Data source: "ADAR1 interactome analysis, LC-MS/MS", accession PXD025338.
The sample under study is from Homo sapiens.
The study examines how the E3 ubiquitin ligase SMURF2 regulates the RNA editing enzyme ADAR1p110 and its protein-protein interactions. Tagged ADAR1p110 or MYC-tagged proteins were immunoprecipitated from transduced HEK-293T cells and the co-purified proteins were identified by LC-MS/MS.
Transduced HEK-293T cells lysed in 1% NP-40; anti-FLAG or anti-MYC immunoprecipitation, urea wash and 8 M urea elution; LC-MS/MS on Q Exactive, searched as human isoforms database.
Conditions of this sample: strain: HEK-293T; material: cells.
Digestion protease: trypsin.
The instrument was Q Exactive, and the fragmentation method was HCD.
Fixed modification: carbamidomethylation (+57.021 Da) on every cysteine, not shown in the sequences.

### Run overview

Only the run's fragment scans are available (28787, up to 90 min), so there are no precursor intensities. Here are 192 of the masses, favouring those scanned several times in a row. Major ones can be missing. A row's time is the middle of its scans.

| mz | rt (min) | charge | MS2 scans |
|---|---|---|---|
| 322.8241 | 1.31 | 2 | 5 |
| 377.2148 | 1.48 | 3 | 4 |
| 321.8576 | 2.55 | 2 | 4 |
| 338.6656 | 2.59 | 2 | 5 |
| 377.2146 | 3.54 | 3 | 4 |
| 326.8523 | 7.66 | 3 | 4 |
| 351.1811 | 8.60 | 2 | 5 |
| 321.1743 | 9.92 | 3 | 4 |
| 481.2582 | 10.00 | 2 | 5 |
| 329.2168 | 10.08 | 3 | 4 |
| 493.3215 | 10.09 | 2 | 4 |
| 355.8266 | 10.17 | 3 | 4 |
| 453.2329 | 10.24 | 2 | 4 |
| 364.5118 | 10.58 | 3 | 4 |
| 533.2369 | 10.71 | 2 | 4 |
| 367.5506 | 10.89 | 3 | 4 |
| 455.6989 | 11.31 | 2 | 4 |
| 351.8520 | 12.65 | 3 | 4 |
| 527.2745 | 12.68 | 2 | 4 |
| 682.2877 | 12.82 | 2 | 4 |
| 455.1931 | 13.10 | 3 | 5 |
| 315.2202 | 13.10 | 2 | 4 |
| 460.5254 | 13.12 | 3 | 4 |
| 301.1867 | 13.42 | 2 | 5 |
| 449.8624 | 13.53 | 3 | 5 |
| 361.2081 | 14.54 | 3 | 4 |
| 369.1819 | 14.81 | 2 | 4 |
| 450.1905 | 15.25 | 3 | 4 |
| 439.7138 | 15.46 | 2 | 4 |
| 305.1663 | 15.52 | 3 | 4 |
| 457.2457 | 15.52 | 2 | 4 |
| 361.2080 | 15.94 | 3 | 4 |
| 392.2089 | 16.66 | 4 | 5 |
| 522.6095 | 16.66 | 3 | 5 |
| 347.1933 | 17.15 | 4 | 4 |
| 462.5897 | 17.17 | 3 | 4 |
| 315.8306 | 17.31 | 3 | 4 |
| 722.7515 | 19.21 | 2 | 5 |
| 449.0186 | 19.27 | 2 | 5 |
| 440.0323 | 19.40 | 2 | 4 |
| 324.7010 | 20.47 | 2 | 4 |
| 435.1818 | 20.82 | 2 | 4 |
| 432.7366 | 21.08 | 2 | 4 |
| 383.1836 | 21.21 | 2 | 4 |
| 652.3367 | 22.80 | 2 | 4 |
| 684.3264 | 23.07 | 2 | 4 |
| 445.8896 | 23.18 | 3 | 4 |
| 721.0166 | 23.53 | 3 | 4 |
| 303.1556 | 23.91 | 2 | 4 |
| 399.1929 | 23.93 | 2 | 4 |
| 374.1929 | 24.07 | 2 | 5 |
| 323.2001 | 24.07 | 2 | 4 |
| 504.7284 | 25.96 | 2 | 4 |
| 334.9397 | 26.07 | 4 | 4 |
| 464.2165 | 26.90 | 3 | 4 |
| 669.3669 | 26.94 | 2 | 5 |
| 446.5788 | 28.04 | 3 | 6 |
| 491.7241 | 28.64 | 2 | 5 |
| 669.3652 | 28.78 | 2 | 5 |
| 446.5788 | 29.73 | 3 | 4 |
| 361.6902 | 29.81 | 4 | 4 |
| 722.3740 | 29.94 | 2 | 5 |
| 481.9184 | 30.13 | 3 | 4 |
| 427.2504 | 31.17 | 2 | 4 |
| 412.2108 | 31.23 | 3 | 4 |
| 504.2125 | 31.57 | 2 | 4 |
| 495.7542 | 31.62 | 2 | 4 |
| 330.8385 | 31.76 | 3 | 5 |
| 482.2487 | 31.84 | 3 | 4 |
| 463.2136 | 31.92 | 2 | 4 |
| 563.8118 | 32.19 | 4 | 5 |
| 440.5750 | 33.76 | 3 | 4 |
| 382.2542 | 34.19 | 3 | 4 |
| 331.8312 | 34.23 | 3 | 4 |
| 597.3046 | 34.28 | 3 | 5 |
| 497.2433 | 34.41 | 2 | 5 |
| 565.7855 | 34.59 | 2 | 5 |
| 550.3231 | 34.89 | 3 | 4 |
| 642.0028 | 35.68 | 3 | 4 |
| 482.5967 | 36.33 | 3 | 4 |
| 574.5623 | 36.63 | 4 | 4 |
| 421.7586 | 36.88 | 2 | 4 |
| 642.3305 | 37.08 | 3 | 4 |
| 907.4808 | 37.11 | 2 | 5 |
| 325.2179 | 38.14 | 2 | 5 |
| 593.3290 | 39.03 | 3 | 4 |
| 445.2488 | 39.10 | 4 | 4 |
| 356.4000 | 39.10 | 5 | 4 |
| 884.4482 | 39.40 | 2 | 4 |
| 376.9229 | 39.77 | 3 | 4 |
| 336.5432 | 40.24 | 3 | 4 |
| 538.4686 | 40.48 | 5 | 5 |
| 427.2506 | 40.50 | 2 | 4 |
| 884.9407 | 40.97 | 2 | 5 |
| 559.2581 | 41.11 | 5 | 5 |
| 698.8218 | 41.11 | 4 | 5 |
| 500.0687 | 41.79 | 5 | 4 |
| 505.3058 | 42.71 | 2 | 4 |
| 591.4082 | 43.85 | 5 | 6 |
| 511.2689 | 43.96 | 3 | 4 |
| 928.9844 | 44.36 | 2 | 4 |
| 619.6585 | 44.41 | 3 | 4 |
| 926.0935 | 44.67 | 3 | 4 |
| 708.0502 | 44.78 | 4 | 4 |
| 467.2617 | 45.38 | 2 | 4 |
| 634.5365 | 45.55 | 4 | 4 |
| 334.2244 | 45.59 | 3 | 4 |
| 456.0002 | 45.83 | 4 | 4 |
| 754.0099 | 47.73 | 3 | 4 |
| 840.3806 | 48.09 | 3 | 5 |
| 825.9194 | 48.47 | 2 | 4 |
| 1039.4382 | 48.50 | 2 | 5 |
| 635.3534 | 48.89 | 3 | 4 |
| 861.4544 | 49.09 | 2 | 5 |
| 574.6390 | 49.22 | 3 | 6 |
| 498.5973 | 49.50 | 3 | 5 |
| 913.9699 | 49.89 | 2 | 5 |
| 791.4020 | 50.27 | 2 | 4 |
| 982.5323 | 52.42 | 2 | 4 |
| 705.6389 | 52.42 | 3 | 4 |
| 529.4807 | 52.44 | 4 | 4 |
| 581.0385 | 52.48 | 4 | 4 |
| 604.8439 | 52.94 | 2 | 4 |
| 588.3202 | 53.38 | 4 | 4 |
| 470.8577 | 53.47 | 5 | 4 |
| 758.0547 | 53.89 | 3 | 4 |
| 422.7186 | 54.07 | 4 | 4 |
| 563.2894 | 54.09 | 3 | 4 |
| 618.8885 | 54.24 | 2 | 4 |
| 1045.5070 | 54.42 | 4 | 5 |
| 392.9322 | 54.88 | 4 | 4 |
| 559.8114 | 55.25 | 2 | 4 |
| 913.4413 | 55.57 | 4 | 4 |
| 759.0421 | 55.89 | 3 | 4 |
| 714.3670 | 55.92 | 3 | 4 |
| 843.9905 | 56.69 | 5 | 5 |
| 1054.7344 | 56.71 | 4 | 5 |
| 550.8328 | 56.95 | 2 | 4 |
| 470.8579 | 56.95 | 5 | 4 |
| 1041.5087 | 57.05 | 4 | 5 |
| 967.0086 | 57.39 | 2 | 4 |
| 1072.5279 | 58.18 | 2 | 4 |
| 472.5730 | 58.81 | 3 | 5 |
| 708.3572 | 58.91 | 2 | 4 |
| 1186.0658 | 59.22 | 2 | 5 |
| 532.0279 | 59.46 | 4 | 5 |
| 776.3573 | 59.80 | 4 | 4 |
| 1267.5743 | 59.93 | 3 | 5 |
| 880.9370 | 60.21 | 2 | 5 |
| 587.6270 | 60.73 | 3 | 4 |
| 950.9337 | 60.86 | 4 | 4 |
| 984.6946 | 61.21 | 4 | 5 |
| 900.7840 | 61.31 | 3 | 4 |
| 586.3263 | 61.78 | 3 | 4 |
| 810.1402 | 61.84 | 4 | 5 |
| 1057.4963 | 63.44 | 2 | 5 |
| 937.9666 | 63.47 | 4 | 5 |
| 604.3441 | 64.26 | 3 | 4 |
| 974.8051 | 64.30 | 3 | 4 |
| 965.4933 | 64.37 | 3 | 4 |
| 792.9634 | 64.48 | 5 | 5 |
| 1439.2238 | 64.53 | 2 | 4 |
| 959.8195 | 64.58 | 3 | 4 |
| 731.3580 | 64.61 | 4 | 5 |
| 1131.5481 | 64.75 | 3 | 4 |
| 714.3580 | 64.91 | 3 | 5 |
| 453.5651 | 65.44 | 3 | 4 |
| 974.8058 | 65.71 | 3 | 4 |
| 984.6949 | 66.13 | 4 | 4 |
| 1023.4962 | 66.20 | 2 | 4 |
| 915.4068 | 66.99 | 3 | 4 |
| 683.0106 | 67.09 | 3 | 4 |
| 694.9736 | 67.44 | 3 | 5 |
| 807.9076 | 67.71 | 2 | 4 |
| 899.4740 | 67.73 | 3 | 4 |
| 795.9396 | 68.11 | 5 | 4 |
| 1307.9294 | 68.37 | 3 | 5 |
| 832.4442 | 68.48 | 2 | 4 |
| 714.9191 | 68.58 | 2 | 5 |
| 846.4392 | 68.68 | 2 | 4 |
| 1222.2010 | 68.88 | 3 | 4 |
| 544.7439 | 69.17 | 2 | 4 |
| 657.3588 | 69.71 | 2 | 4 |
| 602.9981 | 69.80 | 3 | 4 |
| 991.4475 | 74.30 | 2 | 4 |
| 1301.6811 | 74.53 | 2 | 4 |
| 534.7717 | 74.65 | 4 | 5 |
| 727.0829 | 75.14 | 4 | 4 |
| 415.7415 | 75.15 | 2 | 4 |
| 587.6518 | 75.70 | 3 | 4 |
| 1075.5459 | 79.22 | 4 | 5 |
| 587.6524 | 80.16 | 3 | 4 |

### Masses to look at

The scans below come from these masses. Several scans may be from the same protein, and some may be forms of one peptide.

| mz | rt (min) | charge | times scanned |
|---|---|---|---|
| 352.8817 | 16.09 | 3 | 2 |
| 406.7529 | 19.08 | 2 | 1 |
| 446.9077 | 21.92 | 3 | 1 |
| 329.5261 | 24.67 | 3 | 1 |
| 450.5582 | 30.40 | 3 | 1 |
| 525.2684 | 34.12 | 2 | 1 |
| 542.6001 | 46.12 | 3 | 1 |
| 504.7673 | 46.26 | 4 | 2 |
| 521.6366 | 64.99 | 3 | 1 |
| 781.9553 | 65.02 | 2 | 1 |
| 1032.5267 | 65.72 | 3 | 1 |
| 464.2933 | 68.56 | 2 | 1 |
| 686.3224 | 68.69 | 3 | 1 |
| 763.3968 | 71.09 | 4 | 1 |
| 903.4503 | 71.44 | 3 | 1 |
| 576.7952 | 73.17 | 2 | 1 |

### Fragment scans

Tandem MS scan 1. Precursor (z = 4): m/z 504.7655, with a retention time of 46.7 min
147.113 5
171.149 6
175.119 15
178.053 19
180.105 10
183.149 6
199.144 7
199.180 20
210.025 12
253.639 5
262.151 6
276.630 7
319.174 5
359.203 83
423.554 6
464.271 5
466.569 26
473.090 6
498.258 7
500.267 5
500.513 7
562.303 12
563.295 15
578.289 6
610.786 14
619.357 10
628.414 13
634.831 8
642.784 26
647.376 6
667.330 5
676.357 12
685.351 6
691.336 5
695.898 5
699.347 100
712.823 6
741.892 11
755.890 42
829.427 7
Fragment ions:
y1 175.12
y2 262.15
y3 359.20
y3^2+ 180.11
y4^2+ 253.64
y5 619.36
y11^2+ 676.36
b4^2+ 276.63
b9^2+ 578.29
b10^2+ 634.83
b10^3+ 423.55
b11^2+ 699.35
b11^3+ 466.57
b12^2+ 755.89
b13^2+ 829.43
p-18^4+ 500.27
p-17^4+ 500.51
Leading candidate: HREEIGNRYIEIFPSR (confidence 99%)
From: G-rich sequence factor 1 (GRSF1, Q12849)

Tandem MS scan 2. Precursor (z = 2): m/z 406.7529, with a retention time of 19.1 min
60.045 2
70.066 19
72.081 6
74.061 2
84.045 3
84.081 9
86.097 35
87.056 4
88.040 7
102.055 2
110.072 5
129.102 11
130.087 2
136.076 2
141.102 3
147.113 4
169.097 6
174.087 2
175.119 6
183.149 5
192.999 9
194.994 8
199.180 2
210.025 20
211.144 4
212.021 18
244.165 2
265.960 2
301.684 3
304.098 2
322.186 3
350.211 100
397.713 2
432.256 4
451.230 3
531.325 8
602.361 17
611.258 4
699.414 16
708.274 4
Fragment ions:
y1 175.12
y3 432.26
y4 531.33
y5 602.36
y5^2+ 301.68
y6 699.41
y6^2+ 350.21
b2 211.14
a2 183.15
internal PA-28 141.10
internal PA 169.10
immonium P 70.07
immonium V 72.08
immonium E-18 84.05
immonium K-17 84.08
immonium L/I 86.10
immonium E 102.06
Leading candidate: IPAVKER (confidence 98%)
From: Heat shock protein 105 kDa (HSPH1, Q92598)

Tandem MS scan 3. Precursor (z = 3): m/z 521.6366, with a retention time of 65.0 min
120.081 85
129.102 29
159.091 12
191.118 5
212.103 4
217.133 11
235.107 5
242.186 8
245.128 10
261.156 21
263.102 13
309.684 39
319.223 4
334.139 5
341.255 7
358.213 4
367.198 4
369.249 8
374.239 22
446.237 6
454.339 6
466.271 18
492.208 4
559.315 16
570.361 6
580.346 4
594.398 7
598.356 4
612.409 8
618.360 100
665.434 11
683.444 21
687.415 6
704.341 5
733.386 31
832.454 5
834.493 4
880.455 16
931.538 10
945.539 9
Fragment ions:
y3 261.16
y4 374.24
y6 618.36
y6^2+ 309.68
y7 733.39
y7^2+ 367.20
y8 880.46
b2 242.19
b3 341.26
b4 454.34
b6 612.41
b7 683.44
b9 945.54
y1-18 129.10
b6-18 594.40
b7-18 665.43
internal PF-28 217.13
internal FD-28 235.11
internal PF 245.13
internal FD 263.10
internal AFD 334.14
internal PFL 358.21
immonium F 120.08
Leading candidate: LKVLGTAFDPFLGGK (confidence 99%)
From: Heat shock protein 105 kDa (HSPH1, Q92598)

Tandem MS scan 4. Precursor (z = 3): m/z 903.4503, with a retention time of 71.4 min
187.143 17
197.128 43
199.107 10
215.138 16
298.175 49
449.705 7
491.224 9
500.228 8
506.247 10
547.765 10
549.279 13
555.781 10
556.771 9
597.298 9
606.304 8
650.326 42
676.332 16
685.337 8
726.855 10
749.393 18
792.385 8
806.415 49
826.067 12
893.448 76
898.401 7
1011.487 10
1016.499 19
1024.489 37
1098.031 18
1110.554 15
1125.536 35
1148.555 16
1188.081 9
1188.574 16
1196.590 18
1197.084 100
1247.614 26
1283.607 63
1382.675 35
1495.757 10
Fragment ions:
y4 549.28
y5 650.33
y6 749.39
y7 806.42
y8 893.45
y9 1024.49
y10 1125.54
y12 1283.61
y13 1382.68
y14 1495.76
y19^2+ 1016.50
y20^2+ 1098.03
y21^2+ 1148.56
y22^2+ 1197.08
y23^2+ 1247.61
b2 215.14
y22-18^2+ 1188.08
y22-17^2+ 1188.57
b2-18 197.13
b3-18 298.18
a2 187.14
internal TP 199.11
Leading candidate: LTTPTYGDLNHLVSATMSGVTTCLR (confidence 99%)
From: Tubulin beta chain (TUBB, P07437) (or a close relative)

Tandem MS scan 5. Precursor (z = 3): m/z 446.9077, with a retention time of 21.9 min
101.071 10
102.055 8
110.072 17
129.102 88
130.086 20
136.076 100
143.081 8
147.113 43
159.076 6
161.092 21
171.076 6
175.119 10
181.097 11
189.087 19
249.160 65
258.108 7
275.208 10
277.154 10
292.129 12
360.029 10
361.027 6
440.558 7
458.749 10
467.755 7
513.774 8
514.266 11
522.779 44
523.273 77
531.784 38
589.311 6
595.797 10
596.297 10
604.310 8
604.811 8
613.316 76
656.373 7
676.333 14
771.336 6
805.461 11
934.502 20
Fragment ions:
y1 147.11
y2 275.21
y6 805.46
y7 934.50
y7^2+ 467.76
y8^2+ 531.78
y9^2+ 613.32
b2 277.15
y1-18 129.10
y1-17 130.09
y7-18^2+ 458.75
y8-18^2+ 522.78
y8-17^2+ 523.27
y9-18^2+ 604.31
a2 249.16
internal QE 258.11
internal YQ 292.13
immonium Q 101.07
immonium E 102.06
immonium Y 136.08
y9-18^2+ M+1 604.81
Leading candidate: LYQECEKLKK (confidence 99%)
From: Heat shock protein 105 kDa (HSPH1, Q92598) (or a close relative)

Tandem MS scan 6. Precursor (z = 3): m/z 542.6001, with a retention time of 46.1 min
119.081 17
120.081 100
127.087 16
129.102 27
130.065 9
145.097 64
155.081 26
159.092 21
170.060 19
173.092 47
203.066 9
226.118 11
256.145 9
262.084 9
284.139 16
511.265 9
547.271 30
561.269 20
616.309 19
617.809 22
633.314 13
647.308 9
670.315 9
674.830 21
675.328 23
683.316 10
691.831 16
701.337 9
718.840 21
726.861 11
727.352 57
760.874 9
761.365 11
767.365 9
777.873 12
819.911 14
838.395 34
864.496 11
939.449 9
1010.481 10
Fragment ions:
y5 616.31
y11^2+ 691.83
y12^2+ 727.35
y13^2+ 777.87
b2 173.09
b9 1010.48
b11^2+ 647.31
b13^2+ 760.87
y2-17 203.07
y11-17^2+ 683.32
y12-17^2+ 718.84
b2-18 155.08
b3-18 226.12
a2 145.10
internal PW-28 256.15
internal PW 284.14
internal PWLN 511.27
immonium W 159.09
Leading candidate: ATAAECLRHPWLNS (confidence 90%)
From: SRSF protein kinase 1 (SRPK1, Q96SB4)

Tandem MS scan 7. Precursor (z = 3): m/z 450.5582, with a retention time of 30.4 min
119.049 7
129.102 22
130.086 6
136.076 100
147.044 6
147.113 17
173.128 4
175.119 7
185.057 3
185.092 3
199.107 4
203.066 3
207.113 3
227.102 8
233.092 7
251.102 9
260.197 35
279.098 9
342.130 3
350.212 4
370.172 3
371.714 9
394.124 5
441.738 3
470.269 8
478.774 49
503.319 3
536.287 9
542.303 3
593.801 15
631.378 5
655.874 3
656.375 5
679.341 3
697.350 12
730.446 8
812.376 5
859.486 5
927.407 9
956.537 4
Fragment ions:
y1 147.11
y2 260.20
y4 503.32
y5 631.38
y6 730.45
y7 859.49
y8 956.54
y8^2+ 478.77
y9^2+ 536.29
y10^2+ 593.80
b2 279.10
b3 394.12
y1-18 129.10
y1-17 130.09
a2 251.10
internal PE-28 199.11
internal PE 227.10
internal DPE 342.13
internal PEVQKD 697.35
immonium Y 136.08
Leading candidate: YDDPEVQKDIK (confidence 99%)
From: Stress-70 protein, mitochondrial (HSPA9, P38646)

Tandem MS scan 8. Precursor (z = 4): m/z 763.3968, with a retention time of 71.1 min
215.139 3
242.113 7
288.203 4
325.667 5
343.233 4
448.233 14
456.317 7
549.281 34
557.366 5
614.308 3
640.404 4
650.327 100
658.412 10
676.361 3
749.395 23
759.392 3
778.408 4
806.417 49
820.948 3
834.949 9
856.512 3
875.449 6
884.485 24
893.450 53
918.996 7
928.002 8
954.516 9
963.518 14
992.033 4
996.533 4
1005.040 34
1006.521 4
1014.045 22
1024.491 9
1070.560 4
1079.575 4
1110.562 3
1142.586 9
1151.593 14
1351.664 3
Against scan 4, this peptide measures about 342.23 Da heavier. Recurring here: scan 4's y4, y5, y6, y7, y8 and y9. Moved by the same mass: scan 4's b2 to 557.37 (b5 here).
Fragment ions:
y2 288.20
y3 448.23
y4 549.28
y5 650.33
y5^2+ 325.67
y6 749.40
y7 806.42
y8 893.45
y9 1024.49
b2 215.14
b3 343.23
b4 456.32
b5 557.37
b6 658.41
b8 856.51
b14^2+ 778.41
b15^2+ 834.95
b16^2+ 884.49
b17^2+ 928.00
b18^2+ 963.52
b19^2+ 1014.05
b19^3+ 676.36
b22^2+ 1151.59
b6-18 640.40
b17-18^2+ 919.00
b18-18^2+ 954.52
b19-18^2+ 1005.04
b20-18^2+ 1070.56
b22-18^2+ 1142.59
Leading candidate: TLKLTTPTYGDLNHLVSATMSGVTTCLR (confidence 99%)
From: Tubulin beta chain (TUBB, P07437) (or a close relative)

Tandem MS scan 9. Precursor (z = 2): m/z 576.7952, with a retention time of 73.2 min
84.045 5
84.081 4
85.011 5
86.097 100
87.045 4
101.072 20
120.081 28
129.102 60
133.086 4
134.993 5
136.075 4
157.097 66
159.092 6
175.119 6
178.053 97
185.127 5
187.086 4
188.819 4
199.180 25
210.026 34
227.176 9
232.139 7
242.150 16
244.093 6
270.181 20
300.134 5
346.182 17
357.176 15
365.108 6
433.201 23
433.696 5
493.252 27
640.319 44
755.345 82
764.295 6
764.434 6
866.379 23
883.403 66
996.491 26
Fragment ions: nothing assigned
Leading candidate: none found

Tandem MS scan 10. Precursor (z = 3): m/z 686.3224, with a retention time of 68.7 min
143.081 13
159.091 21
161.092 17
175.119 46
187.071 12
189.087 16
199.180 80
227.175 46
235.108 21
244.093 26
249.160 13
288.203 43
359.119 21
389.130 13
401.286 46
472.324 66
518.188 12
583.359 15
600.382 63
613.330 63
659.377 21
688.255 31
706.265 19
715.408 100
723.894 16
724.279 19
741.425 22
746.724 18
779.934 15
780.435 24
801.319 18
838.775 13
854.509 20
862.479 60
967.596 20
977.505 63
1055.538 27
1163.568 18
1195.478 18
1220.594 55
Fragment ions:
y1 175.12
y2 288.20
y3 401.29
y4 472.32
y5 600.38
y6 715.41
y7 862.48
y8 977.51
y10 1163.57
y11 1220.59
b2 189.09
b7 724.28
b12 1195.48
y5-17 583.36
b7-18 706.27
a2 161.09
internal GE 187.07
internal LL-28 199.18
internal LL 227.18
internal DQ 244.09
internal GGED 359.12
internal TN(+0.98)GD 389.13
Leading candidate: STN(+0.98)GDTFLGGEDFDQALLR (confidence 90%)
From: Stress-70 protein, mitochondrial (HSPA9, P38646)

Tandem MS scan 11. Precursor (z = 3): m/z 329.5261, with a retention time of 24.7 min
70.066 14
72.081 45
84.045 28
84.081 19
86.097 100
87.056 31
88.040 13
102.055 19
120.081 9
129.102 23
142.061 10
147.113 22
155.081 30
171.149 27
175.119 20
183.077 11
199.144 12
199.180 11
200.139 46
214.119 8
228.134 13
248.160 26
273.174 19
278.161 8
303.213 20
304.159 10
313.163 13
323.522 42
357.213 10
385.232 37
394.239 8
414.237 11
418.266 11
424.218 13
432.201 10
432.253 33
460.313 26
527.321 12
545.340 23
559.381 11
Fragment ions:
y1 175.12
y2 303.21
y3 432.25
y4 545.34
y4^2+ 273.17
y6^2+ 394.24
y6-18^2+ 385.23
b2-17 183.08
b4-18 424.22
p-18^3+ 323.52
immonium E-18 84.05
immonium K-17 84.08
immonium L/I 86.10
immonium E 102.06
Leading candidate: QAELLEKR (confidence 99%)
From: SRSF protein kinase 1 (SRPK1, Q96SB4) (or a close relative)

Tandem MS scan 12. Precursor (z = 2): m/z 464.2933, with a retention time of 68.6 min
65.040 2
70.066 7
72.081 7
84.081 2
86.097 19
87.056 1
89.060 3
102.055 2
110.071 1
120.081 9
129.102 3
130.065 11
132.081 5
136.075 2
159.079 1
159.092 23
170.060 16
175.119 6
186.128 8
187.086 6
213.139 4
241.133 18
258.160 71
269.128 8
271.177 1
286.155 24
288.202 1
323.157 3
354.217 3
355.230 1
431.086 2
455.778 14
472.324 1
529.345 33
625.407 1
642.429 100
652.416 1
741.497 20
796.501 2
Fragment ions:
y1 175.12
y2 288.20
y4 472.32
y5 529.35
y6 642.43
y7 741.50
b2 286.16
y2-17 271.18
y6-17 625.41
a2 258.16
p-17^2+ 455.78
immonium V 72.08
immonium L/I 86.10
immonium W 159.09
Leading candidate: WVLGALLR (confidence 99%)
From: G-rich sequence factor 1 (GRSF1, Q12849)

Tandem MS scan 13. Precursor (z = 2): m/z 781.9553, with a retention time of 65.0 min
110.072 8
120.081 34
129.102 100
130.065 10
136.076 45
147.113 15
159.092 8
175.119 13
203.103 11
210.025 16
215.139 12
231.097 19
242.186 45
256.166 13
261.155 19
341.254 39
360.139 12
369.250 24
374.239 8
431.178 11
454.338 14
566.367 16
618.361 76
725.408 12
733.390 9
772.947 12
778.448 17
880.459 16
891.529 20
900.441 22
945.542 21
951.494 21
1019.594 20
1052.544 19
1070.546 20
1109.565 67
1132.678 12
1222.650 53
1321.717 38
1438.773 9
Same neutral mass as scan 3, at another charge and at about the same time. The peaks in common include scan 3's b3, b4, b9, y3, y4, y6, y7 and y8.
Fragment ions:
y1 147.11
y3 261.16
y4 374.24
y6 618.36
y7 733.39
y8 880.46
y9 951.49
y10 1052.54
y11 1109.57
y12 1222.65
y13 1321.72
y14^2+ 725.41
b2 242.19
b3 341.25
b4 454.34
b9 945.54
y1-18 129.10
p-18^2+ 772.95
immonium F 120.08
Leading candidate: LKVLGTAFDPFLGGK (confidence 90%)
From: Heat shock protein 105 kDa (HSPH1, Q92598)
Probable co-eluting peptide: TEEALQLYNQIIK, charge 2, m/z 781.93; its peaks: b2 231.10, b3 360.14, b4 431.18, y6 778.45, y7 891.53, y8 1019.59, y9 1132.68

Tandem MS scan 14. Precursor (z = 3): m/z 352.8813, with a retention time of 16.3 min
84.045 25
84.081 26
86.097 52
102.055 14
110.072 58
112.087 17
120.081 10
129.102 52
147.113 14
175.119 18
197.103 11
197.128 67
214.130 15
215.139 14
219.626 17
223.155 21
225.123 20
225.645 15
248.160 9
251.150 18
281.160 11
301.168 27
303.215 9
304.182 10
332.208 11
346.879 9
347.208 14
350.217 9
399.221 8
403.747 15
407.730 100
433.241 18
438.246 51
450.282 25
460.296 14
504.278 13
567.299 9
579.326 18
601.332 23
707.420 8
Fragment ions:
y1 175.12
y2 303.22
y3 450.28
y3^2+ 225.65
y4 579.33
y5 707.42
y6^2+ 403.75
b2 251.15
b3 350.22
b5^2+ 304.18
y4-18^2+ 281.16
b3-18 332.21
a2 223.16
p-18^3+ 346.88
p-17^3+ 347.21
internal VKEF 504.28
immonium E-18 84.05
immonium K-17 84.08
immonium L/I 86.10
immonium E 102.06
immonium H 110.07
immonium R-17 112.09
immonium F 120.08
Leading candidate: HIVKEFKR (confidence 99%)
From: Stress-70 protein, mitochondrial (HSPA9, P38646)

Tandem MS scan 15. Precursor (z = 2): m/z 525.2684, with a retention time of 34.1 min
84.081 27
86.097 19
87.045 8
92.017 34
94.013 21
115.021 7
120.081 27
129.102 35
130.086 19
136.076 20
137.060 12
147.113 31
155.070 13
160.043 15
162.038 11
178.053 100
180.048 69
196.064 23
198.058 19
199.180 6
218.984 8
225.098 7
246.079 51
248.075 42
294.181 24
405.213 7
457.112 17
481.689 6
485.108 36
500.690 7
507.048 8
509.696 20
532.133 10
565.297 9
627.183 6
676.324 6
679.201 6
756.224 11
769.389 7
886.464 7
Fragment ions:
y1 147.11
y7 886.46
y1-18 129.10
y1-17 130.09
immonium K-17 84.08
immonium F 120.08
immonium Y 136.08
Leading candidate: YSKEFFTK (confidence 50%) or something else (confidence 50%)
From: SRSF protein kinase 1 (SRPK1, Q96SB4), if the peptide is right

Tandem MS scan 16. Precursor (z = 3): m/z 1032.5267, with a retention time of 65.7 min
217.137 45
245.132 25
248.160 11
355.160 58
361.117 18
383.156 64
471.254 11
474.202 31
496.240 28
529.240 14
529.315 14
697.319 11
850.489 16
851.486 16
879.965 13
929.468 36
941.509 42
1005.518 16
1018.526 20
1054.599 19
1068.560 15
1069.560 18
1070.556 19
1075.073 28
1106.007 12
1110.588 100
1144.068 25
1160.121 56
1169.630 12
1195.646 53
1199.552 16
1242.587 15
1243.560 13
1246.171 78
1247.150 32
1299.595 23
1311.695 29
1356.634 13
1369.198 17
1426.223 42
Fragment ions:
y4 529.32
y8 941.51
y8^2+ 471.25
y9 1054.60
y10 1169.63
y15^2+ 879.97
y17^2+ 1018.53
y18^2+ 1075.07
y19^2+ 1110.59
y20^2+ 1160.12
y21^2+ 1195.65
y22^2+ 1246.17
y23^2+ 1311.70
y24^2+ 1369.20
y25^2+ 1426.22
b2 245.13
b4 474.20
a2 217.14
internal MND 361.12
Leading candidate: LMNDMTAVALNYGIYKQDLPSLDEKPR (confidence 99%)
From: Heat shock protein 105 kDa (HSPH1, Q92598)

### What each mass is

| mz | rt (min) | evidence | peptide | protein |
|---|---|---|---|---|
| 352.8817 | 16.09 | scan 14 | HIVKEFKR | HSPA9 |
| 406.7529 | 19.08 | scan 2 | IPAVKER | HSPH1 |
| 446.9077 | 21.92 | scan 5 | LYQECEKLKK | HSPH1 (or a close relative) |
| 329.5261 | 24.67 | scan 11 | QAELLEKR | SRPK1 (or a close relative) |
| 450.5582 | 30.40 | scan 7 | YDDPEVQKDIK | HSPA9 |
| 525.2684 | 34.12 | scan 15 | YSKEFFTK (uncertain) | SRPK1, if the peptide is right |
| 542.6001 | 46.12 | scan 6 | ATAAECLRHPWLNS | SRPK1 |
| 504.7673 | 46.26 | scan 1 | HREEIGNRYIEIFPSR | GRSF1 |
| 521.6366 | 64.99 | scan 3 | LKVLGTAFDPFLGGK | HSPH1 |
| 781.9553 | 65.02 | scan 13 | LKVLGTAFDPFLGGK | HSPH1 |
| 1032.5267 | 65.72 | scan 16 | LMNDMTAVALNYGIYKQDLPSLDEKPR | HSPH1 |
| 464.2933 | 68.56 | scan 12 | WVLGALLR | GRSF1 |
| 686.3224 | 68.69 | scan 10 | STN(+0.98)GDTFLGGEDFDQALLR | HSPA9 |
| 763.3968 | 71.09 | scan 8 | TLKLTTPTYGDLNHLVSATMSGVTTCLR | TUBB (or a close relative) |
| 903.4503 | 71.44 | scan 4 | LTTPTYGDLNHLVSATMSGVTTCLR | TUBB (or a close relative) |
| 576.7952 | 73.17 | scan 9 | unknown | - |

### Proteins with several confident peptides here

- Scans 1 and 12: 2 peptides of G-rich sequence factor 1 (GRSF1, Q12849). These scans cover residues 6-13 and 310-325 of its 480 residues.
- Scans 2, 3, 5, 13 and 16: 4 peptides of Heat shock protein 105 kDa (HSPH1, Q92598). These scans cover residues 170-196, 220-234, 266-275 and 347-353 of its 858 residues. 1 of the peptides could also come from a close relative.
- Scans 4 and 8: 2 peptides of Tubulin beta chain (TUBB, P07437). These scans cover residues 214-241 of its 444 residues. Each could also come from a close relative.
- Scans 6 and 11: 2 peptides of SRSF protein kinase 1 (SRPK1, Q96SB4). These scans cover residues 278-285 and 642-655 of its 655 residues. 1 of the peptides could also come from a close relative. Scan 15 may belong here too.
- Scans 7, 10 and 14: 3 peptides of Stress-70 protein, mitochondrial (HSPA9, P38646). These scans cover residues 128-138 and 266-292 of its 679 residues.